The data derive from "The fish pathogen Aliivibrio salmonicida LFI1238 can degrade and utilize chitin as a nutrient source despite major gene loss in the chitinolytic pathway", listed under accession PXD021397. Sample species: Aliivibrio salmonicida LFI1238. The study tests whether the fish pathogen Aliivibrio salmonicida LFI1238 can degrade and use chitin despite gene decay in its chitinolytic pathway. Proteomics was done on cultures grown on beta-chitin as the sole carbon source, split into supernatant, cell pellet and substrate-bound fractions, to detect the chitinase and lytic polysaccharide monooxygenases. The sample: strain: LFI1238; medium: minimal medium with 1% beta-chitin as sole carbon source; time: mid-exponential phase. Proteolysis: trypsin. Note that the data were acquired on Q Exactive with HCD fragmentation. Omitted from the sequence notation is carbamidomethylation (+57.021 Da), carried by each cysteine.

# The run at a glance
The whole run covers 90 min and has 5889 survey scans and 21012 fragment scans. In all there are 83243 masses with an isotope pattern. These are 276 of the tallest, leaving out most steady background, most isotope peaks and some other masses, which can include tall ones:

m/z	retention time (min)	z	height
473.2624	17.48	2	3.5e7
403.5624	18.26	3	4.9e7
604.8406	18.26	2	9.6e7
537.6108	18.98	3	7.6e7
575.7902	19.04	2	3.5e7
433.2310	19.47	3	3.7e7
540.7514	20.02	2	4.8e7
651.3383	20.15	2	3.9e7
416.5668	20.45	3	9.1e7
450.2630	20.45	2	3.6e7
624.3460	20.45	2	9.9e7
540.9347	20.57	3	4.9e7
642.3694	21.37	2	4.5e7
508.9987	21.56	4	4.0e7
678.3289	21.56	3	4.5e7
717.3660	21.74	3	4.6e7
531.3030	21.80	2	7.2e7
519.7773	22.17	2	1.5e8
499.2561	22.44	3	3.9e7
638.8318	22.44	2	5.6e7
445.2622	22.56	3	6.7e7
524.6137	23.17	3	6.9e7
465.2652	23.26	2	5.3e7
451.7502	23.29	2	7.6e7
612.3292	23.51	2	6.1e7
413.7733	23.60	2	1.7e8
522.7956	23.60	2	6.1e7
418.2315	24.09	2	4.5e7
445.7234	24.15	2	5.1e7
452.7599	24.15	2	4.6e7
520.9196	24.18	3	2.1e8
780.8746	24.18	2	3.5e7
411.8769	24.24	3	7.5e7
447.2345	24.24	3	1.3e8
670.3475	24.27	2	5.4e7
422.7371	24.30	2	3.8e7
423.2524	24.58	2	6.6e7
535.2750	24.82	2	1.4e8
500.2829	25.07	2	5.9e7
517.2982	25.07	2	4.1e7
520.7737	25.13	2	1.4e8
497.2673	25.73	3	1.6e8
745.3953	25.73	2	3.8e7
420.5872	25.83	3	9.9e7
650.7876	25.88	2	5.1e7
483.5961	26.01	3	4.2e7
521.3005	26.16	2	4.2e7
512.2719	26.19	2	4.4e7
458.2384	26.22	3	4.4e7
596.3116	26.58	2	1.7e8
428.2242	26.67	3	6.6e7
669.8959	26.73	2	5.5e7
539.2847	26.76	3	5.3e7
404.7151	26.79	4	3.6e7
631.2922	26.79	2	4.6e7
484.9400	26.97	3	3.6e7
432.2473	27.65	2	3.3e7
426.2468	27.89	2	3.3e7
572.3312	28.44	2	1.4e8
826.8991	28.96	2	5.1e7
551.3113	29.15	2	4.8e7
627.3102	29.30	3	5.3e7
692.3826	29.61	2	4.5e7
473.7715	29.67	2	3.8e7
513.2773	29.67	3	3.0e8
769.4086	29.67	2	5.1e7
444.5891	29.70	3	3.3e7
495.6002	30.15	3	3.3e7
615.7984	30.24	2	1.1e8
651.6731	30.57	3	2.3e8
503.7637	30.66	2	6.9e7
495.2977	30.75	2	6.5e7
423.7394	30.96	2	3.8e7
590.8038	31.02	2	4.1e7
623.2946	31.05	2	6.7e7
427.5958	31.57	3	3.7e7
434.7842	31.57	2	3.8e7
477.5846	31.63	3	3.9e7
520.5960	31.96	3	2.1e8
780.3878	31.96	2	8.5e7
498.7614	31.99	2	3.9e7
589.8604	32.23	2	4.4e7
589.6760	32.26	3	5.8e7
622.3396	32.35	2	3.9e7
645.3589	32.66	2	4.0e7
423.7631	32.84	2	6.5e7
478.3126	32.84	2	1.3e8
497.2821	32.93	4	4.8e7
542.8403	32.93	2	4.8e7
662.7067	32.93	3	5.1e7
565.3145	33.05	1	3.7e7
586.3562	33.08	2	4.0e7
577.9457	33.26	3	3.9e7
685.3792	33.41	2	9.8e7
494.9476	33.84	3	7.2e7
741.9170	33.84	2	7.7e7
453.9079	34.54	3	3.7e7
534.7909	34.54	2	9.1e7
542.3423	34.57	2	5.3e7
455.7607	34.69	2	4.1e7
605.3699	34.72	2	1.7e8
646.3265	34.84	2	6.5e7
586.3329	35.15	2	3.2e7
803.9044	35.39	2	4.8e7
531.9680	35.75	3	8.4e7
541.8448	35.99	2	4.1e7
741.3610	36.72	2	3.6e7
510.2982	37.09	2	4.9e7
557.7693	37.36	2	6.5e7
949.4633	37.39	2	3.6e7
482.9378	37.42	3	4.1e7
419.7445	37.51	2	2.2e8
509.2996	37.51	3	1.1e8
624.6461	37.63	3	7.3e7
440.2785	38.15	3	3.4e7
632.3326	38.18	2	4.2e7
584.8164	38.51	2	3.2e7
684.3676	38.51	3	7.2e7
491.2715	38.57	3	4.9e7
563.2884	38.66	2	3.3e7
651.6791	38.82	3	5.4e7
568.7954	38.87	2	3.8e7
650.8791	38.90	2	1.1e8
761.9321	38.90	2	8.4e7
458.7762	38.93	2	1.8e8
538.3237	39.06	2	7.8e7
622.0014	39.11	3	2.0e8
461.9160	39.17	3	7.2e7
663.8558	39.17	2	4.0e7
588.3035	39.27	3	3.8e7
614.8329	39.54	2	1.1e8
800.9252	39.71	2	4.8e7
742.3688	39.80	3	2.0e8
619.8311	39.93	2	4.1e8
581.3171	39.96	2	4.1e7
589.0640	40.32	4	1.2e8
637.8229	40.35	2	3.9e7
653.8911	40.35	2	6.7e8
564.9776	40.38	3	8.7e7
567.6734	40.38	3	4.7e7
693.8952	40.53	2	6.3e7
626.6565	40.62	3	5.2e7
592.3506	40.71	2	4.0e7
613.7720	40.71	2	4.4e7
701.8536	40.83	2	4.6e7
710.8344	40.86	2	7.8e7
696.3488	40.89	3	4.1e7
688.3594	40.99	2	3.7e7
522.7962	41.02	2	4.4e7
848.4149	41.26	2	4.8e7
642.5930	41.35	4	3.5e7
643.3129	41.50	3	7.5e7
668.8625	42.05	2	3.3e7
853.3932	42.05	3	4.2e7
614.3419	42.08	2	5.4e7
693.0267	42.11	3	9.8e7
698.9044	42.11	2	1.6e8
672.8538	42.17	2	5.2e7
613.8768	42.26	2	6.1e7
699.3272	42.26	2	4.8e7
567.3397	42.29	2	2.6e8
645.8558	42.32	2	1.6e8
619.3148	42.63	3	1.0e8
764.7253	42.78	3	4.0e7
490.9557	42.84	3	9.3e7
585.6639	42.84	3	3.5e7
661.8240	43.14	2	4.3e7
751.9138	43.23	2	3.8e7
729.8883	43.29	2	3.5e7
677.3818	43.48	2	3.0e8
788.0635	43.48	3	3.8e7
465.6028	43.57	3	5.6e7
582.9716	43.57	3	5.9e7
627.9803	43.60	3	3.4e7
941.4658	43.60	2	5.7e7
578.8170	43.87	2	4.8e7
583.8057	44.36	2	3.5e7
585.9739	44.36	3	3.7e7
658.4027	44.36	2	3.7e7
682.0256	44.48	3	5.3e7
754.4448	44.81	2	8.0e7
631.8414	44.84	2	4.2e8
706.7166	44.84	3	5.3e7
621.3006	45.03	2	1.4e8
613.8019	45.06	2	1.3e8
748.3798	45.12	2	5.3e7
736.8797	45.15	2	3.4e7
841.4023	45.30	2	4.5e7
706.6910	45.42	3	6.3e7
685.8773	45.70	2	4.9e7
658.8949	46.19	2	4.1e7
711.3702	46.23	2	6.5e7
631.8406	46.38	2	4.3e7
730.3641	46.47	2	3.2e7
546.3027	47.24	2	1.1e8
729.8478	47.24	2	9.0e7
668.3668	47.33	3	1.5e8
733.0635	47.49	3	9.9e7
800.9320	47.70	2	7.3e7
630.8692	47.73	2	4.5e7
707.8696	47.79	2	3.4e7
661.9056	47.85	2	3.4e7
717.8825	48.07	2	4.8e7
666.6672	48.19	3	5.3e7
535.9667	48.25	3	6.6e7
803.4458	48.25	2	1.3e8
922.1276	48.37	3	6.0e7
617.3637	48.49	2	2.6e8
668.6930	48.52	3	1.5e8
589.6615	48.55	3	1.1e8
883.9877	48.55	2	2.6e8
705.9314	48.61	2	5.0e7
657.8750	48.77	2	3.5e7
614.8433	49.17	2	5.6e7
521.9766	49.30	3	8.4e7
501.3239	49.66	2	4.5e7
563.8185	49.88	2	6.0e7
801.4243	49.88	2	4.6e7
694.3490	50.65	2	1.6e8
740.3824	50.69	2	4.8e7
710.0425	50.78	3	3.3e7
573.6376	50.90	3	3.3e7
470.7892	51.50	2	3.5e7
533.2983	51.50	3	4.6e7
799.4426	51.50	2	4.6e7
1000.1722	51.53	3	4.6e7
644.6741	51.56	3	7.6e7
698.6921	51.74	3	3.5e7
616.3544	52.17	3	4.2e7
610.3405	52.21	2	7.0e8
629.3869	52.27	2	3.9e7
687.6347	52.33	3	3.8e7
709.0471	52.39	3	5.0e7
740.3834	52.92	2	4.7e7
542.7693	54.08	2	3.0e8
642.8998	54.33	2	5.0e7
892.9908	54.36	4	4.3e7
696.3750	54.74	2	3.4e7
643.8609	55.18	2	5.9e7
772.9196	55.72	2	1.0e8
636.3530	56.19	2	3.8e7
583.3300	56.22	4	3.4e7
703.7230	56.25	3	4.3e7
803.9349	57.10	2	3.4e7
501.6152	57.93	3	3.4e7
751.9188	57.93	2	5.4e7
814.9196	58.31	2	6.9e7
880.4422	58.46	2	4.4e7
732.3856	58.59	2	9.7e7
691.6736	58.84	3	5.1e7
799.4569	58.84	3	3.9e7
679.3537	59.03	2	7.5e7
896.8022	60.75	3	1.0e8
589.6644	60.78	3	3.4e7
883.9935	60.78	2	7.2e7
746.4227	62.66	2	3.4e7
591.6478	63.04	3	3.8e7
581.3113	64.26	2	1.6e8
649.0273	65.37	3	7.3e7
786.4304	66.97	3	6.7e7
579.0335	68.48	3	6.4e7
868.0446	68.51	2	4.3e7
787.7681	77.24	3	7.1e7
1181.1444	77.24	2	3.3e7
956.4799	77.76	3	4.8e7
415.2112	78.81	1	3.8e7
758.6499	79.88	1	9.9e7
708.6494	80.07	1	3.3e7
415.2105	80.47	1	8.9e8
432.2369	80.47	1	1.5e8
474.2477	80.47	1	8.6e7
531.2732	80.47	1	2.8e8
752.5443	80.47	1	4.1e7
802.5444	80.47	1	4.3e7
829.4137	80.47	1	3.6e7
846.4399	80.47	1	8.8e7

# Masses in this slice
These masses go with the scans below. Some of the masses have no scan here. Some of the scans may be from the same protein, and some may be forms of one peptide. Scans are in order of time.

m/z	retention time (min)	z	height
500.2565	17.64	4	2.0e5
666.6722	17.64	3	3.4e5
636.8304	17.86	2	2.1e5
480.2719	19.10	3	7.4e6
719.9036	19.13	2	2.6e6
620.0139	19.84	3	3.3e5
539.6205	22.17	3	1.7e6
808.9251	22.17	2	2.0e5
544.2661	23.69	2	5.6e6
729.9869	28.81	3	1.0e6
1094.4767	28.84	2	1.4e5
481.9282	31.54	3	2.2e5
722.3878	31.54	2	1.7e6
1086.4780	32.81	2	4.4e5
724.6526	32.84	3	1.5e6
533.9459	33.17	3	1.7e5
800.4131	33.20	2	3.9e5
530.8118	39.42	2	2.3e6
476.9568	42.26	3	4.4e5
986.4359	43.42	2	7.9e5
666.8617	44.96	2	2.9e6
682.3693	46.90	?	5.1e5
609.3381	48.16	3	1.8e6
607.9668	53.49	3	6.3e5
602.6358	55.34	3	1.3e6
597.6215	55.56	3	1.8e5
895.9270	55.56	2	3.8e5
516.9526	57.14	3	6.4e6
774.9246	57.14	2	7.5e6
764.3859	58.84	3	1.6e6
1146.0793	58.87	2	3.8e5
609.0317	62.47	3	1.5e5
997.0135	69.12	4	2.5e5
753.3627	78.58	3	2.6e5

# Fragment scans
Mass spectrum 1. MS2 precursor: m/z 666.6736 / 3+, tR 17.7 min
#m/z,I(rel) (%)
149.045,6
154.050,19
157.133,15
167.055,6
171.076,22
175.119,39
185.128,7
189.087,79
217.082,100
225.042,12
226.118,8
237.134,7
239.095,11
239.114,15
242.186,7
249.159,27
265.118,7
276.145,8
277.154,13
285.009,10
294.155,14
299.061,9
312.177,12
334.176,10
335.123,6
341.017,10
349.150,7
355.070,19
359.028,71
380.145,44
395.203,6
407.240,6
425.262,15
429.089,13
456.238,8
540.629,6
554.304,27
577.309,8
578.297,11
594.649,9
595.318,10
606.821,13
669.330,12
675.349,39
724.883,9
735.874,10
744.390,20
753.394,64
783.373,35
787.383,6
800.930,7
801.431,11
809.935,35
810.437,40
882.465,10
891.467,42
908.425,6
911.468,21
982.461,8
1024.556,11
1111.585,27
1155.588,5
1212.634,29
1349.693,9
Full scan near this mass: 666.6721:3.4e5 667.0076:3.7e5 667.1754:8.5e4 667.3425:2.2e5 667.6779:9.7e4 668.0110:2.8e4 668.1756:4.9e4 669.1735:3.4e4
Possible identities:
- SEYLGVHTSLKNDEIHR, almost certain
From: 2-isopropylmalate synthase (leuA, B6ELK0)
Assigned peaks: 175.12 is y1 | 312.18 is y2 | 425.26 is y3 | 554.30 is y4 | 669.33 is y5 | 783.37 is y6 | 911.47 is y7 | 456.24 is y7++ | 1024.56 is y8 | 1111.59 is y9 | 1212.63 is y10 | 606.82 is y10++ | 1349.69 is y11 | 675.35 is y11++ | 724.88 is y12++ | 753.39 is y13++ | 809.94 is y14++ | 891.47 is y15++ | 594.65 is y15+++ | 217.08 is b2 | 380.15 is b3 | 787.38 is b14++ | 744.39 is y13-H2O++ | 800.93 is y14-H2O++ | 801.43 is y14-NH3++ | 882.47 is y15-H2O++ | 189.09 is a2 | 237.13 is VH internal | 239.11 is HT internal | 242.19 is LK internal | 249.16 is YL-CO internal | 277.15 is YL internal | 294.16 is GVH internal | 334.18 is YLG internal | 395.20 is GVHT internal | 407.24 is LGVH internal | 810.44 is y14++ isotope

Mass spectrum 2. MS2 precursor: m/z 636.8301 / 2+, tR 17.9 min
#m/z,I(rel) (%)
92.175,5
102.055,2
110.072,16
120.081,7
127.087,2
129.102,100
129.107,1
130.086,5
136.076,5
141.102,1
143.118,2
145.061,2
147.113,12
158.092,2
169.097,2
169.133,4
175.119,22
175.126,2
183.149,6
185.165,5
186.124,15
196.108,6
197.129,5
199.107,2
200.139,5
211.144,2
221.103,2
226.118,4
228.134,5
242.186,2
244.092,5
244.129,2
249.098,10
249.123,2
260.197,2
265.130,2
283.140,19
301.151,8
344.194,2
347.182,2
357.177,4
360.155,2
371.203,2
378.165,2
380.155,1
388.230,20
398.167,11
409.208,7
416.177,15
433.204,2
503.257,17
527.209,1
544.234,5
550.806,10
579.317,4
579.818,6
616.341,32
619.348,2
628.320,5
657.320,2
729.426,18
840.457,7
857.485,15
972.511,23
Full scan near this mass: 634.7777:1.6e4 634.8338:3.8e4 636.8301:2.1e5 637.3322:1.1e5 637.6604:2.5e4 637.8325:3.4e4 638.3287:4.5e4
Possible identities: unassigned

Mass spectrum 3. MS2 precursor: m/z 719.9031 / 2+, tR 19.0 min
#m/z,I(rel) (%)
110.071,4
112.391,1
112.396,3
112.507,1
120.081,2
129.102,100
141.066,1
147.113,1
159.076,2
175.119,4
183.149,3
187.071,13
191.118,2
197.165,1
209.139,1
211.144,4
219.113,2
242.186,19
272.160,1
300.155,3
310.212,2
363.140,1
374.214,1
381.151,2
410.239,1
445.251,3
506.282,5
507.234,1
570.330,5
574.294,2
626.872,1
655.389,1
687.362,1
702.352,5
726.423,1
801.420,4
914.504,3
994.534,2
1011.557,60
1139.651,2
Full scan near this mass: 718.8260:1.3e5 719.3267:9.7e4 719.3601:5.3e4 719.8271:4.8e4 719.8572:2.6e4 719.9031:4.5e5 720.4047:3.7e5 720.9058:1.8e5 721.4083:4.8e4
Possible identities:
- GELKPLVQEAAQR, almost certain
From: Glutaredoxin (VSAL_I1859, B6ENQ0)
Assigned peaks: 175.12 is y1 | 374.21 is y3 | 445.25 is y4 | 574.29 is y5 | 702.35 is y6 | 801.42 is y7 | 914.50 is y8 | 1011.56 is y9 | 506.28 is y9++ | 1139.65 is y10 | 570.33 is y10++ | 626.87 is y11++ | 187.07 is b2 | 300.16 is b3 | 994.53 is y9-NH3 | 410.24 is b4-H2O | 159.08 is a2 | 272.16 is a3 | 183.15 is PL-CO internal | 211.14 is PL internal | 242.19 is LK internal | 310.21 is PLV internal

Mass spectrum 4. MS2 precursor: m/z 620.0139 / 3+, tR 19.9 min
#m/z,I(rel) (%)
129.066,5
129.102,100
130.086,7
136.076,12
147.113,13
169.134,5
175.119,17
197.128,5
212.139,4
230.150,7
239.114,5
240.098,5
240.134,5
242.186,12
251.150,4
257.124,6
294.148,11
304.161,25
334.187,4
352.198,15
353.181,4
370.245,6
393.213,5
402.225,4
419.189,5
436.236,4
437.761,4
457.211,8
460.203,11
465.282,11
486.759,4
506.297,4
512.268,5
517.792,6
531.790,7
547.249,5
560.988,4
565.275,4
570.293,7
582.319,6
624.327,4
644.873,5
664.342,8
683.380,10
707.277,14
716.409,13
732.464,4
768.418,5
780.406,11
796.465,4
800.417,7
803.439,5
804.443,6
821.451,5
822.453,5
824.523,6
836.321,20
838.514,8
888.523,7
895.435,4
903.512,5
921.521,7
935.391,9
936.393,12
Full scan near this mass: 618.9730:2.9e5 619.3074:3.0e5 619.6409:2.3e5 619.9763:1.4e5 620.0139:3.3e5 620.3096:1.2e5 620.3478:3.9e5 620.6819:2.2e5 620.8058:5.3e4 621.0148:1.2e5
Possible identities:
- IKQQIAENHIILYM[Oxidation]K, almost certain
From: Glutaredoxin (VSAL_I1859, B6ENQ0)
Assigned peaks: 147.11 is y1 | 294.15 is y2 | 457.21 is y3 | 570.29 is y4 | 683.38 is y5 | 796.47 is y6 | 624.33 is y10++ | 582.32 is y14+++ | 242.19 is b2 | 370.25 is b3 | 531.79 is b9++ | 644.87 is b11++ | 129.10 is y1-H2O | 130.09 is y1-NH3 | 230.15 is y2-CH4SO | 393.21 is y3-CH4SO | 506.30 is y4-CH4SO | 732.46 is y6-CH4SO | 800.42 is y13-NH3++ | 136.08 is imm(Y)
Probable second peptide in the scan: ITHLPTGTVVECQDER (3+, m/z 618.97): 175.12 is y1 | 304.16 is y2 | 352.20 is b3 | 419.19 is y3 | 465.28 is b4 | 547.25 is y4 | 707.28 is y5 | 821.45 is b8 | 836.32 is y6 | 935.39 is y7

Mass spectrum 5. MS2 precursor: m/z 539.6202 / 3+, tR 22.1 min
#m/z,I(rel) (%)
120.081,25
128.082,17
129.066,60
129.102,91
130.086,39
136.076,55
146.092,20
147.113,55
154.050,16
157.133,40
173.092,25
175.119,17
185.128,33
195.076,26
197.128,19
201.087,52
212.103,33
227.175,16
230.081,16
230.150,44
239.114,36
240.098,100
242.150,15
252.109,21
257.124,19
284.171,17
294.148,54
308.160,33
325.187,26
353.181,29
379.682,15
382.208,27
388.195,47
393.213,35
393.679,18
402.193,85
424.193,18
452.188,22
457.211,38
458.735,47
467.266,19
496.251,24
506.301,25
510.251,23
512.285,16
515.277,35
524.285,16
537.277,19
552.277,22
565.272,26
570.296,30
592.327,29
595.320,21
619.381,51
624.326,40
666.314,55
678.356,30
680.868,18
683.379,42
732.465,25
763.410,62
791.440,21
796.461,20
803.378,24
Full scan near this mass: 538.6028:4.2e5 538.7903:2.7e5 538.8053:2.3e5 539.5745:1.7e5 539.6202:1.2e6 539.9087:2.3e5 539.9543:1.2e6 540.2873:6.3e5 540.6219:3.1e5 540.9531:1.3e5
Relative to scan 4, this peptide measures about 241.18 Da lighter. Shared peaks include that scan's y1, y2, y3, y5, y6 and y10++. Moved by the same mass, divided by the ion's charge: scan 4's b11++ to 524.29 (b9++ here).
Possible identities:
- QQIAENHIILYM[Oxidation]K, almost certain
From: Glutaredoxin (VSAL_I1859, B6ENQ0)
Assigned peaks: 147.11 is y1 | 294.15 is y2 | 457.21 is y3 | 683.38 is y5 | 796.46 is y6 | 467.27 is y7++ | 624.33 is y10++ | 680.87 is y11++ | 257.12 is b2 | 524.29 is b9++ | 129.10 is y1-H2O | 130.09 is y1-NH3 | 230.15 is y2-CH4SO | 393.21 is y3-CH4SO | 506.30 is y4-CH4SO | 619.38 is y5-CH4SO | 732.47 is y6-CH4SO | 592.33 is y10-CH4SO++ | 239.11 is b2-H2O | 240.10 is b2-NH3 | 353.18 is b3-NH3 | 552.28 is b5-H2O | 666.31 is b6-H2O | 803.38 is b7-H2O | 402.19 is b7-H2O++ | 458.74 is b8-H2O++ | 515.28 is b9-H2O++ | 157.13 is IA-CO internal | 173.09 is AE-CO internal | 185.13 is IA internal | 201.09 is AE internal | 227.18 is II internal | 242.15 is QI internal | 252.11 is NH internal | 424.19 is LYM[Oxidation] internal | 452.19 is AENH internal | 537.28 is ILYM[Oxidation] internal | 136.08 is imm(Y)

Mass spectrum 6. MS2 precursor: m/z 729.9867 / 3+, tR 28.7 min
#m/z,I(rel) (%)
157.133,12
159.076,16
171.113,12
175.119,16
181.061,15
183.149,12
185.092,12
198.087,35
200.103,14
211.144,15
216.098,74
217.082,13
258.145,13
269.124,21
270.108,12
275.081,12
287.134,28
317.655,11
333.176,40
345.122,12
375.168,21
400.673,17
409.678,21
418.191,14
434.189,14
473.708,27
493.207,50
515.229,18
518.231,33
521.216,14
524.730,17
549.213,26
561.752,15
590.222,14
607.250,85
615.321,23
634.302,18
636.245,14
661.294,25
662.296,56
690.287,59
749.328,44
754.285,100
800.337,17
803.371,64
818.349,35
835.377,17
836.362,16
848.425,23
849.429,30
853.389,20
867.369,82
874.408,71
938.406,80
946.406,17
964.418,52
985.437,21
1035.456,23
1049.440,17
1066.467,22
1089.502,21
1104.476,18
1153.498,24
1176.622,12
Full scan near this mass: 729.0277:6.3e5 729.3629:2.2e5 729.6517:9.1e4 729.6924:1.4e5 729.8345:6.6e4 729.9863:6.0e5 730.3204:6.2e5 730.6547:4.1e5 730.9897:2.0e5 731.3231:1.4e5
Possible identities:
- LPSCGFSSQASQALM[Oxidation]NCGEK, highly likely
- PLSCGFSSQASQALM[Oxidation]NCGEK, less likely
Two adjacent residues could be the other way round.
From: Glutaredoxin (VSAL_I1859, B6ENQ0)
Assigned peaks, taking the likeliest candidate: 333.18 is y3 | 493.21 is y4 | 607.25 is y5 | 754.29 is y6 | 867.37 is y7 | 434.19 is y7++ | 938.41 is y8 | 1066.47 is y9 | 1153.50 is y10 | 211.14 is b2 | 515.23 is b5 | 662.30 is b6 | 749.33 is b7 | 836.36 is b8 | 964.42 is b9 | 1035.46 is b10 | 258.15 is y2-H2O | 590.22 is y5-NH3 | 690.29 is y6-CH4SO | 803.37 is y7-CH4SO | 874.41 is y8-CH4SO | 1049.44 is y9-NH3 | 524.73 is y9-H2O++ | 1089.50 is y10-CH4SO | 818.35 is b8-H2O | 946.41 is b9-H2O | 1104.48 is b11-H2O | 183.15 is a2 | 634.30 is a6 | 159.08 is AS internal | 185.09 is PS internal | 198.09 is SQ-H2O internal | 200.10 is QA internal | 216.10 is SQ internal | 269.12 is SQA-H2O internal | 275.08 is NC internal | 287.13 is SQA internal | 345.12 is PSC internal | 375.17 is LM[Oxidation]N internal | 549.21 is PSCGF internal | 636.25 is PSCGFS internal

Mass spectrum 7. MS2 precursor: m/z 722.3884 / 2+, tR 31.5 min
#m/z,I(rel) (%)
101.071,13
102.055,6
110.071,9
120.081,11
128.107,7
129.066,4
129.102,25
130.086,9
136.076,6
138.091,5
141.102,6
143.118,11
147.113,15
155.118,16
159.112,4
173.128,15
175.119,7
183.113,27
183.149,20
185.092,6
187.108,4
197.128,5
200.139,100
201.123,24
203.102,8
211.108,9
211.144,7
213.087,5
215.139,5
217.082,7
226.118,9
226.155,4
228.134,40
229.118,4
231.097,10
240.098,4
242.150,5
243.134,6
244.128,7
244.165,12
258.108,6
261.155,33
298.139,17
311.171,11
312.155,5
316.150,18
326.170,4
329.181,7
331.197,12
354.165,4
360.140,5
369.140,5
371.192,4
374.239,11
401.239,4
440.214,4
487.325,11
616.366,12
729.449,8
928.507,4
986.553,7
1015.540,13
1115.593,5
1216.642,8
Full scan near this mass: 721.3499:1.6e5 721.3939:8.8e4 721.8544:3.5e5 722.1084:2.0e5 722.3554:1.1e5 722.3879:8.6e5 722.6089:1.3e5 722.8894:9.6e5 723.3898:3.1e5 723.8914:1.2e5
Possible identities:
- NLTEEQIELINK, almost certain
From: D-alanine--D-alanine ligase (ddl, B6ERQ9)
Assigned peaks: 147.11 is y1 | 261.16 is y2 | 374.24 is y3 | 487.33 is y4 | 616.37 is y5 | 729.45 is y6 | 986.55 is y8 | 1115.59 is y9 | 1216.64 is y10 | 228.13 is b2 | 329.18 is b3 | 129.10 is y1-H2O | 130.09 is y1-NH3 | 244.13 is y2-NH3 | 211.11 is b2-NH3 | 311.17 is b3-H2O | 312.16 is b3-NH3 | 440.21 is b4-H2O | 200.14 is a2 | 197.13 is LT-H2O internal | 203.10 is TE-CO internal | 213.09 is TE-H2O internal | 215.14 is LT internal | 231.10 is TE internal | 240.10 is EQ-H2O internal | 242.15 is QI internal | 243.13 is IE internal | 258.11 is EQ internal | 360.14 is TEE internal | 371.19 is EQI internal | 101.07 is imm(Q) | 102.06 is imm(E)

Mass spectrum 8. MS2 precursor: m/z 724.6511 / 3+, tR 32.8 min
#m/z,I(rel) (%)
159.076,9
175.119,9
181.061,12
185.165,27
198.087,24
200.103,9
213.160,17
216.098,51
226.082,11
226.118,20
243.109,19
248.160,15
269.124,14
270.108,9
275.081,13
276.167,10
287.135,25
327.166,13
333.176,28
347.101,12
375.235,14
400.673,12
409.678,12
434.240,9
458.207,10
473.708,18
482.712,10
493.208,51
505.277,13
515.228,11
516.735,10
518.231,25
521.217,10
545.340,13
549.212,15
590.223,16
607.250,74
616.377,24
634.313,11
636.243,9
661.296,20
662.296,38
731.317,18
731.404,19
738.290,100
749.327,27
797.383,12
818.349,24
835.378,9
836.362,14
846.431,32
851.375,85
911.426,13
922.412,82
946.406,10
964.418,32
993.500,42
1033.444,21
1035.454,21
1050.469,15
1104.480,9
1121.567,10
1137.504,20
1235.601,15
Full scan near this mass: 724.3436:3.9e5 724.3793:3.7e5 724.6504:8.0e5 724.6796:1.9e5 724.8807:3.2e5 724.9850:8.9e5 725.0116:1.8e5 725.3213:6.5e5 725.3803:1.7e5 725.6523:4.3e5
Against scan 6, this peptide measures about 16.01 Da lighter. Recurring here: scan 6's b6, b7, b8, b9, b10, y3, y4 and y5. Shifted by that mass: that scan's y6 to 738.29, y7 to 851.38, y8 to 922.41, y9 to 1050.47, y10 to 1137.50.
Possible identities:
- LPSCGFSSQASQALMNCGEK, highly likely
From: Glutaredoxin (VSAL_I1859, B6ENQ0)
Assigned peaks: 333.18 is y3 | 493.21 is y4 | 607.25 is y5 | 738.29 is y6 | 851.38 is y7 | 922.41 is y8 | 1050.47 is y9 | 1137.50 is y10 | 458.21 is b4 | 515.23 is b5 | 662.30 is b6 | 749.33 is b7 | 836.36 is b8 | 964.42 is b9 | 1035.45 is b10 | 590.22 is y5-NH3 | 1033.44 is y9-NH3 | 516.74 is y9-H2O++ | 731.32 is b7-H2O | 818.35 is b8-H2O | 946.41 is b9-H2O | 1104.48 is b11-H2O | 159.08 is AS internal | 198.09 is SQ-H2O internal | 200.10 is QA internal | 216.10 is SQ internal | 269.12 is SQA-H2O internal | 275.08 is NC internal | 287.14 is SQA internal | 347.10 is CGE internal | 549.21 is PSCGF internal | 636.24 is PSCGFS internal
Probable second peptide in the scan: VLNQFDDAGIVTR (2+, m/z 724.38): 175.12 is y1 | 213.16 is b2 | 276.17 is y2 | 375.24 is y3 | 545.34 is y5 | 616.38 is y6 | 731.40 is y7 | 846.43 is y8 | 993.50 is y9 | 1235.60 is y11

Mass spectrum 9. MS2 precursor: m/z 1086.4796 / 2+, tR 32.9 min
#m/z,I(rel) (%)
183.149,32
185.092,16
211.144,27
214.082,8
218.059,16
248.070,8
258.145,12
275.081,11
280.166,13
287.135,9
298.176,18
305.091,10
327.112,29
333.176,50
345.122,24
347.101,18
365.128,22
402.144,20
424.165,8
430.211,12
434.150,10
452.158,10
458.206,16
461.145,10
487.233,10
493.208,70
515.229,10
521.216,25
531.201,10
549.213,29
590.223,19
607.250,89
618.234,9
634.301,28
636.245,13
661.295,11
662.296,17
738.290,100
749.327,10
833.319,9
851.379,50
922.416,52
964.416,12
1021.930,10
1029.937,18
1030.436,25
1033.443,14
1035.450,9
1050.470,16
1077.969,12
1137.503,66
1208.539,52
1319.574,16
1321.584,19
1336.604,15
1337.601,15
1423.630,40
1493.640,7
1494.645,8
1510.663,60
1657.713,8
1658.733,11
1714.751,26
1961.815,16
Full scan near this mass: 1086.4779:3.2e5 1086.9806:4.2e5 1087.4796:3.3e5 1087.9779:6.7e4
Same neutral mass as scan 8, in a different charge state and at about the same time. The peaks in common include that scan's y3, y4, y5, y6, y7, y8, y9 and y10.
Possible identities:
- LPSCGFSSQASQALMNCGEK, almost certain
From: Glutaredoxin (VSAL_I1859, B6ENQ0)
Assigned peaks: 333.18 is y3 | 493.21 is y4 | 607.25 is y5 | 738.29 is y6 | 851.38 is y7 | 922.42 is y8 | 1050.47 is y9 | 1137.50 is y10 | 1208.54 is y11 | 1336.60 is y12 | 1423.63 is y13 | 1510.66 is y14 | 1714.75 is y16 | 1961.82 is y18 | 1029.94 is y19++ | 211.14 is b2 | 298.18 is b3 | 458.21 is b4 | 515.23 is b5 | 662.30 is b6 | 749.33 is b7 | 964.42 is b9 | 1035.45 is b10 | 1321.58 is b13 | 258.15 is y2-H2O | 590.22 is y5-NH3 | 1033.44 is y9-NH3 | 1319.57 is y12-NH3 | 1493.64 is y14-NH3 | 280.17 is b3-H2O | 183.15 is a2 | 430.21 is a4 | 487.23 is a5 | 634.30 is a6 | 1077.97 is precursor-NH3++ | 185.09 is PS internal | 218.06 is CG internal | 248.07 is SC internal | 275.08 is NC internal | 287.14 is SQA internal | 305.09 is SCG internal | 327.11 is PSC-H2O internal | 345.12 is PSC internal | 347.10 is CGE internal | 365.13 is CGF internal | 402.14 is PSCG internal | 452.16 is SCGF internal | 461.15 is NCGE internal | 549.21 is PSCGF internal | 636.25 is PSCGFS internal | 1030.44 is y19++ isotope | 1337.60 is y12 isotope | 1494.65 is y14-NH3 isotope

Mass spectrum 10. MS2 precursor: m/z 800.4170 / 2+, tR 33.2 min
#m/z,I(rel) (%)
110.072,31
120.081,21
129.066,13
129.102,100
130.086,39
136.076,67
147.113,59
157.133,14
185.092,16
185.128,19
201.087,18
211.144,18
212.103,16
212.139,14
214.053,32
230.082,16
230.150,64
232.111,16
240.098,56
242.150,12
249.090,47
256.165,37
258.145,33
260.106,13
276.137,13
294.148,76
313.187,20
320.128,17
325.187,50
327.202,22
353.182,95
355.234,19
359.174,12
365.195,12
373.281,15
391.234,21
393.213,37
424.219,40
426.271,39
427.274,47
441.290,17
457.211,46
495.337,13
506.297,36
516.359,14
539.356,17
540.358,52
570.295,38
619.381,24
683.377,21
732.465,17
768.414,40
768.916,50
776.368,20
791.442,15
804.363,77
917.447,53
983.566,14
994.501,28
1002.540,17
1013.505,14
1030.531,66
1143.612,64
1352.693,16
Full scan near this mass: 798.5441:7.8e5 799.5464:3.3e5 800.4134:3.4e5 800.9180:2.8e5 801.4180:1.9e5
Compared with scan 5, the neutral mass is about 17.02 Da lighter. Recurring here: scan 5's y1, y2, y3 and y5. Shifted by that mass: that scan's b2 to 240.10.
Possible identities:
- [Gln->pyro-Glu]-QQIAENHIILYM[Oxidation]K, almost certain
From: Glutaredoxin (VSAL_I1859, B6ENQ0)
Assigned peaks: 147.11 is y1 | 294.15 is y2 | 457.21 is y3 | 570.30 is y4 | 683.38 is y5 | 240.10 is b2 | 353.18 is b3 | 424.22 is b4 | 804.36 is b7 | 917.45 is b8 | 1030.53 is b9 | 1143.61 is b10 | 129.10 is y1-H2O | 130.09 is y1-NH3 | 230.15 is y2-CH4SO | 276.14 is y2-H2O | 393.21 is y3-CH4SO | 506.30 is y4-CH4SO | 619.38 is y5-CH4SO | 732.47 is y6-CH4SO | 983.57 is y8-CH4SO | 1013.51 is b9-NH3 | 212.10 is a2 | 325.19 is a3 | 776.37 is a7 | 1002.54 is a9 | 768.41 is precursor-CH4SO++ | 157.13 is IA-CO internal | 185.13 is IA internal | 201.09 is AE internal | 242.15 is QI internal | 313.19 is QIA internal | 365.20 is NHI internal | 110.07 is imm(H) | 136.08 is imm(Y) | 768.92 is precursor-CH4SO++ isotope

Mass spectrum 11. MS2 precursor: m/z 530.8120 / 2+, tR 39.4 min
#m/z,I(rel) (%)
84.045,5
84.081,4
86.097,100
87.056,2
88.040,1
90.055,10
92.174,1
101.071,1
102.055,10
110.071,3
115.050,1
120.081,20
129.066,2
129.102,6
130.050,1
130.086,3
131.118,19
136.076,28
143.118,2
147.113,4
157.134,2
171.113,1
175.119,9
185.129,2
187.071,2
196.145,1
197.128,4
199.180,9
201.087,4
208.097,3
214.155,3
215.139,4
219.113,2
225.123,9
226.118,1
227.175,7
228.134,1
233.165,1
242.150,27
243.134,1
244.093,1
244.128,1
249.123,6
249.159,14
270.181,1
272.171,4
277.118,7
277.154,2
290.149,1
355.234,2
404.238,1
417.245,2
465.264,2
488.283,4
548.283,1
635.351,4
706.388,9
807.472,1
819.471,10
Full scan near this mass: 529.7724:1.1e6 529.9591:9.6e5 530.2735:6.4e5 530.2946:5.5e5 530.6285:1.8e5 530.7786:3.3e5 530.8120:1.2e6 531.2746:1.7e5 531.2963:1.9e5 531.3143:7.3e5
Possible identities:
- LQIAFALER, almost certain
From: 2-isopropylmalate synthase (leuA, B6ELK0)
Assigned peaks: 175.12 is y1 | 417.25 is y3 | 488.28 is y4 | 635.35 is y5 | 706.39 is y6 | 819.47 is y7 | 242.15 is b2 | 355.23 is b3 | 465.26 is y8-H2O++ | 225.12 is b2-NH3 | 214.16 is a2 | 157.13 is IA-CO internal | 185.13 is IA internal | 215.14 is LE-CO internal | 219.11 is AF internal | 243.13 is LE internal | 290.15 is AFA internal | 84.05 is imm(E-H2O) | 86.10 is imm(L/I) | 101.07 is imm(Q) | 102.06 is imm(E) | 120.08 is imm(F)

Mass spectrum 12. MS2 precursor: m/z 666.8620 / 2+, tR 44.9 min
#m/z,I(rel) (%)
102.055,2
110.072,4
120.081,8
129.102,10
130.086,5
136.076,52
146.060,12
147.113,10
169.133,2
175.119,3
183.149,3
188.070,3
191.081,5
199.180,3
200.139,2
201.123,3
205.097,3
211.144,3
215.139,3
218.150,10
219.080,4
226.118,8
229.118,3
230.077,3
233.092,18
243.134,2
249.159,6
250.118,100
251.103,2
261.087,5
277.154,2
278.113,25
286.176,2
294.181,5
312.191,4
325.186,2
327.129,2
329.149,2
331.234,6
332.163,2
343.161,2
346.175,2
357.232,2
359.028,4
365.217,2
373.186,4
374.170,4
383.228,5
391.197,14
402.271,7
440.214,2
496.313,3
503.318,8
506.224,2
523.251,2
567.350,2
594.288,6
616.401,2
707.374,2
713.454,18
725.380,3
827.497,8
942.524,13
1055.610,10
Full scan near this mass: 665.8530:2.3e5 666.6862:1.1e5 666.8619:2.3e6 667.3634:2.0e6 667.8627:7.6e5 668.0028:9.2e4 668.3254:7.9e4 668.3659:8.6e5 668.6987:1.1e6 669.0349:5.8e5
Possible identities:
- NYLDNPLTALAK, almost certain
From: LPS-assembly lipoprotein LptE (lptE, B6EIN1)
Assigned peaks: 147.11 is y1 | 218.15 is y2 | 331.23 is y3 | 402.27 is y4 | 503.32 is y5 | 616.40 is y6 | 713.45 is y7 | 357.23 is y7++ | 827.50 is y8 | 942.52 is y9 | 1055.61 is y10 | 278.11 is b2 | 391.20 is b3 | 506.22 is b4 | 129.10 is y1-H2O | 130.09 is y1-NH3 | 200.14 is y2-H2O | 201.12 is y2-NH3 | 261.09 is b2-NH3 | 373.19 is b3-H2O | 374.17 is b3-NH3 | 250.12 is a2 | 183.15 is PL-CO internal | 211.14 is PL internal | 215.14 is LT internal | 229.12 is LD internal | 230.08 is DN internal | 249.16 is YL-CO internal | 277.15 is YL internal | 286.18 is LTA internal | 294.18 is PLT-H2O internal | 312.19 is PLT internal | 325.19 is NPL internal | 327.13 is DNP internal | 343.16 is LDN internal | 383.23 is PLTA internal | 440.21 is LDNP internal | 496.31 is PLTAL internal | 567.35 is PLTALA internal | 136.08 is imm(Y)

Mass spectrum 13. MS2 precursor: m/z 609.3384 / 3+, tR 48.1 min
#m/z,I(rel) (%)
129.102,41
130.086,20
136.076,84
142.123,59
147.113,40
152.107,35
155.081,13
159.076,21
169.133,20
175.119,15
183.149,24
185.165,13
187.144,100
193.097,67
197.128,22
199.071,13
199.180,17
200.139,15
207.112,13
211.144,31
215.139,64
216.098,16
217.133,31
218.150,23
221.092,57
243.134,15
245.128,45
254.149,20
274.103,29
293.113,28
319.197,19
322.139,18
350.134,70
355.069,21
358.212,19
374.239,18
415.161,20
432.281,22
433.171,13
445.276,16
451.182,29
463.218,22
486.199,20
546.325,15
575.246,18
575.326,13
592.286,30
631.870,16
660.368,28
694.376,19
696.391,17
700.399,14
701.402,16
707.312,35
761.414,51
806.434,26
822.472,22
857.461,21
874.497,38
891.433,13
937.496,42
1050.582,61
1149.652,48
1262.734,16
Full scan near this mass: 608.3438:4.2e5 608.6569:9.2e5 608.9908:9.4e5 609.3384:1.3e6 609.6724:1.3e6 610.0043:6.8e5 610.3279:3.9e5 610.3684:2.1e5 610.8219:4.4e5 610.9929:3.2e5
Possible identities:
- LTGYEIVLDKFDLTAK, almost certain
From: 2-isopropylmalate synthase (leuA, B6ELK0)
Assigned peaks: 147.11 is y1 | 218.15 is y2 | 319.20 is y3 | 432.28 is y4 | 694.38 is y6 | 822.47 is y7 | 937.50 is y8 | 1050.58 is y9 | 1149.65 is y10 | 575.33 is y10++ | 1262.73 is y11 | 631.87 is y11++ | 696.39 is y12++ | 806.43 is y14++ | 215.14 is b2 | 129.10 is y1-H2O | 130.09 is y1-NH3 | 200.14 is y2-H2O | 197.13 is b2-H2O | 254.15 is b3-H2O | 187.14 is a2 | 322.14 is TGY internal | 350.13 is GYE internal | 451.18 is TGYE internal | 463.22 is GYEI internal | 136.08 is imm(Y)

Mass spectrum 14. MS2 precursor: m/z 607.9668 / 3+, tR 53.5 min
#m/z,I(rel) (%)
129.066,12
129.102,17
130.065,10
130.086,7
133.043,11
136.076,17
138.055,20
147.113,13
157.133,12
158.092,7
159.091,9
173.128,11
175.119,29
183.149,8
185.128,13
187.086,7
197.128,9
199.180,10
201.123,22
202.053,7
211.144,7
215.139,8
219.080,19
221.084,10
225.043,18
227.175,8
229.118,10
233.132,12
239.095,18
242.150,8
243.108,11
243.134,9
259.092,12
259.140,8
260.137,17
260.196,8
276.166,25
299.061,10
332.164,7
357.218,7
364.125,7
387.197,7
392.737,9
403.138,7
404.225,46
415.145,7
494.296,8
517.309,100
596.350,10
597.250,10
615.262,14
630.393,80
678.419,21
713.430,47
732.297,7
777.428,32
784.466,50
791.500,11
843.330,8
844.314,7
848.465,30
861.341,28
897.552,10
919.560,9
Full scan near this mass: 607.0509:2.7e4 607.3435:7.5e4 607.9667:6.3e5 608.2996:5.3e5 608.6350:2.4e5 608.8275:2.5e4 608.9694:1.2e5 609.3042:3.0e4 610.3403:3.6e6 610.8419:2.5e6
Possible identities:
- AGNCSLEEIAM[Oxidation]ILQTR, almost certain
From: 2-isopropylmalate synthase (leuA, B6ELK0)
Assigned peaks: 175.12 is y1 | 276.17 is y2 | 404.23 is y3 | 517.31 is y4 | 630.39 is y5 | 777.43 is y6 | 848.47 is y7 | 129.07 is b2 | 243.11 is b3 | 403.14 is b4 | 732.30 is b7 | 861.34 is b8 | 158.09 is y1-NH3 | 259.14 is y2-NH3 | 387.20 is y3-NH3 | 713.43 is y6-CH4SO | 784.47 is y7-CH4SO | 897.55 is y8-CH4SO | 843.33 is b8-H2O | 844.31 is b8-NH3 | 157.13 is IA-CO internal | 173.13 is SL-CO internal | 185.13 is IA internal | 199.18 is IL-CO internal | 201.12 is SL internal | 215.14 is LE-CO internal | 219.08 is AM[Oxidation] internal | 227.18 is IL internal | 242.15 is LQ internal | 243.13 is LE internal | 259.09 is EE internal | 332.16 is IAM[Oxidation] internal | 133.04 is imm(C(cam))

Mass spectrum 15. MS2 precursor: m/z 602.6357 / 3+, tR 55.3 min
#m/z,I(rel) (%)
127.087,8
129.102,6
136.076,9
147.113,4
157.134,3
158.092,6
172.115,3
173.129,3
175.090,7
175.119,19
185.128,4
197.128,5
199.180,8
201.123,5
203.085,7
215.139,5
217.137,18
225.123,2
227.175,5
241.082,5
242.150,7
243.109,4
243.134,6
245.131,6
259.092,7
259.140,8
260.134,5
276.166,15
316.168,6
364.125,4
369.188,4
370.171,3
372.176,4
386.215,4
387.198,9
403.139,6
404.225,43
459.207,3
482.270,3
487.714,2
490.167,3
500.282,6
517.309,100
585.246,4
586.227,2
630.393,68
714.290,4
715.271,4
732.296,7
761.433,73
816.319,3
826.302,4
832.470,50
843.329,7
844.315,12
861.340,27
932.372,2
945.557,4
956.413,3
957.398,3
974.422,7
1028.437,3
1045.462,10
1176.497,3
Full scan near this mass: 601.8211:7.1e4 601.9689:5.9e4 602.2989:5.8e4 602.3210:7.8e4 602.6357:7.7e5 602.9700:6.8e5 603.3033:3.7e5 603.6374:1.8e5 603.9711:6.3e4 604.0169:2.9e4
Relative to scan 14, this peptide measures about 15.99 Da lighter. Recurring here: scan 14's b4, b7, b8, y1, y2, y3, y4 and y5. Shifted by that mass: scan 14's y6 to 761.43, y7 to 832.47.
Possible identities:
- AGNCSLEEIAMILQTR, almost certain
From: 2-isopropylmalate synthase (leuA, B6ELK0)
Assigned peaks: 175.12 is y1 | 276.17 is y2 | 404.23 is y3 | 517.31 is y4 | 630.39 is y5 | 761.43 is y6 | 832.47 is y7 | 945.56 is y8 | 243.11 is b3 | 403.14 is b4 | 490.17 is b5 | 732.30 is b7 | 861.34 is b8 | 974.42 is b9 | 1045.46 is b10 | 1176.50 is b11 | 158.09 is y1-NH3 | 259.14 is y2-NH3 | 386.22 is y3-H2O | 387.20 is y3-NH3 | 500.28 is y4-NH3 | 585.25 is b6-H2O | 586.23 is b6-NH3 | 714.29 is b7-H2O | 715.27 is b7-NH3 | 843.33 is b8-H2O | 844.32 is b8-NH3 | 956.41 is b9-H2O | 957.40 is b9-NH3 | 1028.44 is b10-NH3 | 157.13 is IA-CO internal | 173.13 is SL-CO internal | 175.09 is AM-CO internal | 185.13 is IA internal | 199.18 is IL-CO internal | 201.12 is SL internal | 203.09 is AM internal | 215.14 is LE-CO internal | 217.14 is MI-CO internal | 225.12 is LE-H2O internal | 227.18 is IL internal | 241.08 is EE-H2O internal | 242.15 is LQ internal | 243.13 is LE internal | 245.13 is MI internal | 259.09 is EE internal | 316.17 is IAM internal | 372.18 is LEE internal | 459.21 is SLEE internal

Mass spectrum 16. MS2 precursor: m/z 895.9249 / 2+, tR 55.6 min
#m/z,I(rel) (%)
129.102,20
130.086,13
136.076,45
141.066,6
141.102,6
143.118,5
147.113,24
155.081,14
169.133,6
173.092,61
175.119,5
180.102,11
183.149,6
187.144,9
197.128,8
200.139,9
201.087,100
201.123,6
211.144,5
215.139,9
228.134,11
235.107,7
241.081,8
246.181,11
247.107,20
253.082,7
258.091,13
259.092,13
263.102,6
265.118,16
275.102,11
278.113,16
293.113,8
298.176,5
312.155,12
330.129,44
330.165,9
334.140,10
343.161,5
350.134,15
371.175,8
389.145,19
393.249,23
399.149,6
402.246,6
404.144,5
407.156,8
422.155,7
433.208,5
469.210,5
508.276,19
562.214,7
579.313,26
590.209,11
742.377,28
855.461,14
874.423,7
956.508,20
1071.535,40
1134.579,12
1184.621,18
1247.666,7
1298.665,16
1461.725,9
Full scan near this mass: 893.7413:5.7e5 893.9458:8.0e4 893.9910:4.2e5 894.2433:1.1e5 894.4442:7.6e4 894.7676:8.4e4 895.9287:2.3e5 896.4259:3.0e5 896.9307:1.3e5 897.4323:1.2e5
Possible identities:
- AEEYNLDTLYADFVK, almost certain
From: 2-isopropylmalate synthase (leuA, B6ELK0)
Assigned peaks: 147.11 is y1 | 246.18 is y2 | 393.25 is y3 | 508.28 is y4 | 579.31 is y5 | 742.38 is y6 | 855.46 is y7 | 956.51 is y8 | 1071.54 is y9 | 1184.62 is y10 | 1298.67 is y11 | 1461.73 is y12 | 201.09 is b2 | 330.13 is b3 | 129.10 is y1-H2O | 130.09 is y1-NH3 | 590.21 is b5-NH3 | 173.09 is a2 | 187.14 is TL-CO internal | 197.13 is TL-H2O internal | 200.14 is NL-CO internal | 215.14 is TL internal | 228.13 is NL internal | 235.11 is YA internal | 241.08 is EE-H2O internal | 259.09 is EE internal | 263.10 is DF internal | 265.12 is EY-CO internal | 275.10 is EY-H2O internal | 278.11 is YN internal | 293.11 is EY internal | 312.16 is LDT-H2O internal | 330.17 is LDT internal | 334.14 is ADF internal | 343.16 is NLD internal | 350.13 is YAD internal | 389.15 is EYN-H2O internal | 404.14 is EEY-H2O internal | 407.16 is EYN internal | 422.16 is EEY internal | 433.21 is ADFV internal | 136.08 is imm(Y)

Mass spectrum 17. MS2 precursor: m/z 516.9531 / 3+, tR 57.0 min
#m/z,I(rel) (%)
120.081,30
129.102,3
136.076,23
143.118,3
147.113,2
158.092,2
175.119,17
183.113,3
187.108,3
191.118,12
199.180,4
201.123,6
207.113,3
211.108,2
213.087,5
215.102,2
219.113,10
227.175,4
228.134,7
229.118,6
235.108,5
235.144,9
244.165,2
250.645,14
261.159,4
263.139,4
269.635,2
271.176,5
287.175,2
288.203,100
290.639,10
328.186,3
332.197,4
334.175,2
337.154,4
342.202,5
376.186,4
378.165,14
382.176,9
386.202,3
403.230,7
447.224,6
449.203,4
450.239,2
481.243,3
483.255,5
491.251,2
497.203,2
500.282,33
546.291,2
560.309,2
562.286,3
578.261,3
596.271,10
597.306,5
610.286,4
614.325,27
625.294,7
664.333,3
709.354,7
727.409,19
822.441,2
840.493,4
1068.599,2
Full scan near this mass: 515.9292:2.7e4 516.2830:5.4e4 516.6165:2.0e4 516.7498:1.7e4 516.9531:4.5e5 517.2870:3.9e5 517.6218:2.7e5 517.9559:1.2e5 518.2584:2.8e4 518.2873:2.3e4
Possible identities:
- FAYVDILLNPDIR, almost certain
From: Glutaredoxin (VSAL_I1859, B6ENQ0)
Assigned peaks: 175.12 is y1 | 288.20 is y2 | 403.23 is y3 | 500.28 is y4 | 250.65 is y4++ | 614.33 is y5 | 727.41 is y6 | 840.49 is y7 | 1068.60 is y9 | 219.11 is b2 | 382.18 is b3 | 481.24 is b4 | 596.27 is b5 | 709.35 is b6 | 822.44 is b7 | 158.09 is y1-NH3 | 271.18 is y2-NH3 | 386.20 is y3-NH3 | 483.26 is y4-NH3 | 578.26 is b5-H2O | 191.12 is a2 | 187.11 is VD-CO internal | 199.18 is IL-CO internal | 201.12 is DI-CO internal | 207.11 is AY-CO internal | 213.09 is PD internal | 215.10 is VD internal | 227.18 is IL internal | 228.13 is LN internal | 229.12 is DI internal | 235.11 is AY internal | 235.14 is YV-CO internal | 263.14 is YV internal | 328.19 is VDI internal | 334.18 is AYV internal | 342.20 is DIL internal | 378.17 is YVD internal | 449.20 is AYVD internal | 491.25 is YVDI internal | 120.08 is imm(F) | 136.08 is imm(Y)

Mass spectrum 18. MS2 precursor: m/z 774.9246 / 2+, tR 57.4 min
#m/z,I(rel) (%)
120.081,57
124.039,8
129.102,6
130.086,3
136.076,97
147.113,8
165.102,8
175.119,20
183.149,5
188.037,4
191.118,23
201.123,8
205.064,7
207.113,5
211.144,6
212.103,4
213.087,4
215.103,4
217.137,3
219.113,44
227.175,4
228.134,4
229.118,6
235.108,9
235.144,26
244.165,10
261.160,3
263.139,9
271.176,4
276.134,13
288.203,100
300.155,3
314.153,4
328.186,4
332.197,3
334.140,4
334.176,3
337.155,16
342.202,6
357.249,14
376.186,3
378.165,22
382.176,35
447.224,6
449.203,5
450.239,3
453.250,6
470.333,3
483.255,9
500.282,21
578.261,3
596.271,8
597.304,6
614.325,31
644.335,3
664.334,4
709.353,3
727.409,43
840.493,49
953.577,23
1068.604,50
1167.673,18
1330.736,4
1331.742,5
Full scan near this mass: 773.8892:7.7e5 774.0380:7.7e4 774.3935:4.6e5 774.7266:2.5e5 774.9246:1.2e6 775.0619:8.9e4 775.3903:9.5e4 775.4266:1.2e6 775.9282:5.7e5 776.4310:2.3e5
The same neutral mass as scan 17, in a different charge state and at about the same time. Recurring here: scan 17's b6, y1, y2, y4, y5, y6, y7 and y9.
Possible identities:
- FAYVDILLNPDIR, almost certain
From: Glutaredoxin (VSAL_I1859, B6ENQ0)
Assigned peaks: 175.12 is y1 | 288.20 is y2 | 500.28 is y4 | 614.33 is y5 | 727.41 is y6 | 840.49 is y7 | 953.58 is y8 | 1068.60 is y9 | 1167.67 is y10 | 1330.74 is y11 | 219.11 is b2 | 382.18 is b3 | 596.27 is b5 | 709.35 is b6 | 271.18 is y2-NH3 | 483.26 is y4-NH3 | 597.30 is y5-NH3 | 578.26 is b5-H2O | 191.12 is a2 | 201.12 is DI-CO internal | 207.11 is AY-CO internal | 212.10 is NP internal | 213.09 is PD internal | 215.10 is VD internal | 227.18 is IL internal | 228.13 is LN internal | 229.12 is DI internal | 235.11 is AY internal | 235.14 is YV-CO internal | 263.14 is YV internal | 328.19 is VDI internal | 334.18 is AYV internal | 342.20 is DIL internal | 378.17 is YVD internal | 449.20 is AYVD internal | 120.08 is imm(F) | 136.08 is imm(Y) | 1331.74 is y11 isotope

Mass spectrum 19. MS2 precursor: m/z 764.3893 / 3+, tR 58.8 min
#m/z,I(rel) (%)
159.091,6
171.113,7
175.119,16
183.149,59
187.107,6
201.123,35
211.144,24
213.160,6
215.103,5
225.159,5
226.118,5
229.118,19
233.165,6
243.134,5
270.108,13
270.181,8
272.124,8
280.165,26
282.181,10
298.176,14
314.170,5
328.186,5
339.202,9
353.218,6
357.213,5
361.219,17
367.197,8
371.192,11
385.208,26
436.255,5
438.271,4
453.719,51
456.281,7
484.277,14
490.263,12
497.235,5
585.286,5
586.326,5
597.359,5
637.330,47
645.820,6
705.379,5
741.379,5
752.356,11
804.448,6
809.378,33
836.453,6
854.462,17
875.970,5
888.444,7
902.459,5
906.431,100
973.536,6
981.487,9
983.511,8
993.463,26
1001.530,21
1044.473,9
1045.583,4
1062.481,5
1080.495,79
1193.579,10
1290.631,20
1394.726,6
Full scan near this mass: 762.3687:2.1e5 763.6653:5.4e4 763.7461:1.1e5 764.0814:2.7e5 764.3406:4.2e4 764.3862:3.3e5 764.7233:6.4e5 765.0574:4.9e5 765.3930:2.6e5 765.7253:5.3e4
Possible identities:
- LGVDVIEAGFPISSPGDFESVR, almost certain
From: 2-isopropylmalate synthase (leuA, B6ELK0)
Assigned peaks: 175.12 is y1 | 361.22 is y3 | 490.26 is y4 | 637.33 is y5 | 752.36 is y6 | 809.38 is y7 | 906.43 is y8 | 453.72 is y8++ | 993.46 is y9 | 497.24 is y9++ | 1080.50 is y10 | 1193.58 is y11 | 1290.63 is y12 | 645.82 is y12++ | 171.11 is b2 | 270.18 is b3 | 385.21 is b4 | 484.28 is b5 | 597.36 is b6 | 854.46 is b9 | 1001.53 is b10 | 1062.48 is y10-H2O | 367.20 is b4-H2O | 836.45 is b9-H2O | 983.51 is b10-H2O | 357.21 is a4 | 456.28 is a5 | 973.54 is a10 | 183.15 is PI-CO internal | 187.11 is SV internal | 201.12 is IS internal | 211.14 is PI internal | 213.16 is VI internal | 215.10 is VD internal | 243.13 is IE internal | 270.11 is PGD internal | 272.12 is GVD internal | 280.17 is PIS-H2O internal | 298.18 is PIS internal | 314.17 is VDV internal | 328.19 is DVI internal | 371.19 is GVDV internal

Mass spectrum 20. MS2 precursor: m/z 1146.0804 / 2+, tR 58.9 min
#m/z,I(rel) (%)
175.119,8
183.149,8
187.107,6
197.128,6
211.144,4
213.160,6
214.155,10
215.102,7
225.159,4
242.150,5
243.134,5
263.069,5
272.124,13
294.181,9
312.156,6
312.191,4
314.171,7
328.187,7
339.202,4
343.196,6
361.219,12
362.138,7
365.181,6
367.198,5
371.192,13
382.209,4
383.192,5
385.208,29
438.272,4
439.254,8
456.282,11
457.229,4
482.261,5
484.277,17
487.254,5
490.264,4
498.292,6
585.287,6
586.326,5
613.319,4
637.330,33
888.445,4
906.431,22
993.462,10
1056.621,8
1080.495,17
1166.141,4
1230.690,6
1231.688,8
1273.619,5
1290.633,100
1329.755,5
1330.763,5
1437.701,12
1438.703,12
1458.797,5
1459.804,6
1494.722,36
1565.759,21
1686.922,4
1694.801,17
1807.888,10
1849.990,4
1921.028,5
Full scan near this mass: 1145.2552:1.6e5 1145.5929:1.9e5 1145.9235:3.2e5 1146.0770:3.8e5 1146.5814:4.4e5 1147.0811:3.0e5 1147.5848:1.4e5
Same neutral mass as scan 19, at another charge and at about the same time. Shared peaks include that scan's y1, y3, y4, y5, y8, y9, y10 and y12.
Possible identities:
- LGVDVIEAGFPISSPGDFESVR, almost certain
From: 2-isopropylmalate synthase (leuA, B6ELK0)
Assigned peaks: 175.12 is y1 | 361.22 is y3 | 490.26 is y4 | 637.33 is y5 | 906.43 is y8 | 993.46 is y9 | 1080.50 is y10 | 1290.63 is y12 | 1437.70 is y13 | 1494.72 is y14 | 1565.76 is y15 | 1694.80 is y16 | 1807.89 is y17 | 385.21 is b4 | 484.28 is b5 | 367.20 is b4-H2O | 456.28 is a5 | 183.15 is PI-CO internal | 187.11 is SV internal | 211.14 is PI internal | 213.16 is VI internal | 215.10 is VD internal | 243.13 is IE internal | 272.12 is GVD internal | 314.17 is VDV internal | 328.19 is DVI internal | 371.19 is GVDV internal | 457.23 is DVIE internal | 482.26 is PISSP internal | 1438.70 is y13 isotope

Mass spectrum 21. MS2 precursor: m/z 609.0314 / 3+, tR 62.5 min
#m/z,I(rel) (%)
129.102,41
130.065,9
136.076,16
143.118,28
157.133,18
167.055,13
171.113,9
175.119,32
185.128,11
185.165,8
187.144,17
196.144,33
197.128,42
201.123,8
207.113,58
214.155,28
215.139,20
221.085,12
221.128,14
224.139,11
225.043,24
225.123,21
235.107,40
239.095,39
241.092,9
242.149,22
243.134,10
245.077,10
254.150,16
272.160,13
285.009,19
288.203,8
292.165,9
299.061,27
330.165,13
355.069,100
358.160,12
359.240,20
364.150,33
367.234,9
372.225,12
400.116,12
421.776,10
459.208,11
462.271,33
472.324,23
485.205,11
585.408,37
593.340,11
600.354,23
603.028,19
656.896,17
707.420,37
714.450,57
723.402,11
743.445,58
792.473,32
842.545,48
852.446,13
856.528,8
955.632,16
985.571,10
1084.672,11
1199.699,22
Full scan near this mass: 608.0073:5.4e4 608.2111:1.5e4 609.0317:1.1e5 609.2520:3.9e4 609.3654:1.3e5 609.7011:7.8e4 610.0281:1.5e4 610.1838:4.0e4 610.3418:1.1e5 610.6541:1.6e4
Possible identities:
- QLGLTLDEIKELLAIR, almost certain
From: HTH-type transcriptional regulator, MerR-family (VSAL_I2841, B6ENA7)
Assigned peaks: 175.12 is y1 | 288.20 is y2 | 359.24 is y3 | 472.32 is y4 | 585.41 is y5 | 714.45 is y6 | 842.55 is y7 | 421.78 is y7++ | 955.63 is y8 | 1084.67 is y9 | 1199.70 is y10 | 600.35 is y10++ | 656.90 is y11++ | 707.42 is y12++ | 792.47 is y14++ | 242.15 is b2 | 224.14 is b2-H2O | 225.12 is b2-NH3 | 723.40 is b7-H2O | 852.45 is b8-H2O | 214.16 is a2 | 603.03 is precursor-H2O+++ | 254.15 is GLT-H2O internal | 272.16 is GLT internal | 330.17 is TLD internal | 358.16 is LDE internal | 459.21 is TLDE internal

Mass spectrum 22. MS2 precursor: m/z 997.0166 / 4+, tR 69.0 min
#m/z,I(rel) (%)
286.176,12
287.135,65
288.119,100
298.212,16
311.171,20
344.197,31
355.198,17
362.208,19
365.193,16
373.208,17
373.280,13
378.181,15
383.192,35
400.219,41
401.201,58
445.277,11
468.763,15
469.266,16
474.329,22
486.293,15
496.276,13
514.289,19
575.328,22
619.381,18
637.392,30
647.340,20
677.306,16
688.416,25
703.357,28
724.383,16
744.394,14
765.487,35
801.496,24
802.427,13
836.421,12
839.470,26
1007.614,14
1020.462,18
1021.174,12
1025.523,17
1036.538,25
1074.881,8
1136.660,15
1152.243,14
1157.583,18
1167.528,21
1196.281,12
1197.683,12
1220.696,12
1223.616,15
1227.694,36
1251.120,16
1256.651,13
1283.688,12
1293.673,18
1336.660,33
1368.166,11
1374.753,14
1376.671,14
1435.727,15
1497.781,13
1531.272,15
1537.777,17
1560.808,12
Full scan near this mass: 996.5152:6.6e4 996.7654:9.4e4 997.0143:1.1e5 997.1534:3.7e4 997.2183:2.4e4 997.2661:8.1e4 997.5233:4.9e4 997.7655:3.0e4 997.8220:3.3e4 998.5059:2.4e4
Possible identities: no confident match

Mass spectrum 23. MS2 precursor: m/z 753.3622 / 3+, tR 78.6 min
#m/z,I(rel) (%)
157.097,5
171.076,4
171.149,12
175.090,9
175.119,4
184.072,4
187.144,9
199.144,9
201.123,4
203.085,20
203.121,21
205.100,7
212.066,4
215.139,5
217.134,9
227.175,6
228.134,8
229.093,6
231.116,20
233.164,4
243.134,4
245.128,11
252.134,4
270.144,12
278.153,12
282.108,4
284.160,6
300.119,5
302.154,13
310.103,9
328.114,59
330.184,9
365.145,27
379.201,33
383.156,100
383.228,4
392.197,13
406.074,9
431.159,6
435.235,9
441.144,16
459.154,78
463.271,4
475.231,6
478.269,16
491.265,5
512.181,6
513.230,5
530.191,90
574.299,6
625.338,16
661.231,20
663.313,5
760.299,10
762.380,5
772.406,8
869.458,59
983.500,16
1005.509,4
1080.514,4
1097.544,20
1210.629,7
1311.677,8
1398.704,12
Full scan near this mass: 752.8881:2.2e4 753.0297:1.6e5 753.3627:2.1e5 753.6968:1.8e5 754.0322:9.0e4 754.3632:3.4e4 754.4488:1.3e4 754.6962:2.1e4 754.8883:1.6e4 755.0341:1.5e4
Possible identities: unknown

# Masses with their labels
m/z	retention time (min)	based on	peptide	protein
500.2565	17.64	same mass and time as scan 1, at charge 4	SEYLGVHTSLKNDEIHR	leuA
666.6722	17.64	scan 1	SEYLGVHTSLKNDEIHR	leuA
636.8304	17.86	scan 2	not assigned	-
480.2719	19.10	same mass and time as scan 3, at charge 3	GELKPLVQEAAQR	Glutaredoxin (B6ENQ0)
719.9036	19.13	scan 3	GELKPLVQEAAQR	Glutaredoxin (B6ENQ0)
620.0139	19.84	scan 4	IKQQIAENHIILYM[Oxidation]K	Glutaredoxin (B6ENQ0)
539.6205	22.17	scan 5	QQIAENHIILYM[Oxidation]K	Glutaredoxin (B6ENQ0)
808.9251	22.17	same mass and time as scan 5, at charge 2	QQIAENHIILYM[Oxidation]K	Glutaredoxin (B6ENQ0)
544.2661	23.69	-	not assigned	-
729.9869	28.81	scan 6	LPSCGFSSQASQALM[Oxidation]NCGEK	Glutaredoxin (B6ENQ0)
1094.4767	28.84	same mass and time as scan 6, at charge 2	LPSCGFSSQASQALM[Oxidation]NCGEK	Glutaredoxin (B6ENQ0)
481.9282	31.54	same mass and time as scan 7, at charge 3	NLTEEQIELINK	ddl
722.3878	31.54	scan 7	NLTEEQIELINK	ddl
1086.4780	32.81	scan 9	LPSCGFSSQASQALMNCGEK	Glutaredoxin (B6ENQ0)
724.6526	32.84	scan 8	LPSCGFSSQASQALMNCGEK	Glutaredoxin (B6ENQ0)
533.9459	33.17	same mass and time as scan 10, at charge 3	[Gln->pyro-Glu]-QQIAENHIILYM[Oxidation]K	Glutaredoxin (B6ENQ0)
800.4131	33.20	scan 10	[Gln->pyro-Glu]-QQIAENHIILYM[Oxidation]K	Glutaredoxin (B6ENQ0)
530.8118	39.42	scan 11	LQIAFALER	leuA
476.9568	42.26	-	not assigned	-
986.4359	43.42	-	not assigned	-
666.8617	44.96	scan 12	NYLDNPLTALAK	lptE
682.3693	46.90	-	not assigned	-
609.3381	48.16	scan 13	LTGYEIVLDKFDLTAK	leuA
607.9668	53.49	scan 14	AGNCSLEEIAM[Oxidation]ILQTR	leuA
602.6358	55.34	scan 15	AGNCSLEEIAMILQTR	leuA
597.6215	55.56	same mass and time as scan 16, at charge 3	AEEYNLDTLYADFVK	leuA
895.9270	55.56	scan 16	AEEYNLDTLYADFVK	leuA
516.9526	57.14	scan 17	FAYVDILLNPDIR	Glutaredoxin (B6ENQ0)
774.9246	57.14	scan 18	FAYVDILLNPDIR	Glutaredoxin (B6ENQ0)
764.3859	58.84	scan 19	LGVDVIEAGFPISSPGDFESVR	leuA
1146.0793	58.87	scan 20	LGVDVIEAGFPISSPGDFESVR	leuA
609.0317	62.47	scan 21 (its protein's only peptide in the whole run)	QLGLTLDEIKELLAIR	HTH-type transcriptional regulator, MerR-family (B6ENA7) (rests on one peptide)
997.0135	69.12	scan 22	not assigned	-
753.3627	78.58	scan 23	not assigned	-

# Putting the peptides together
- Scans 1, 11, 13, 14, 15, 16, 19 and 20: 6 peptides of 2-isopropylmalate synthase (leuA, B6ELK0). These scans cover residues 29-59, 236-268, 348-362 and 438-453 of its 515 residues.
- Scans 3, 4, 5, 6, 8, 9, 10, 17 and 18: 5 peptides of Glutaredoxin (VSAL_I1859, B6ENQ0). These scans cover residues 7-21, 26-58 and 93-105 of its 111 residues.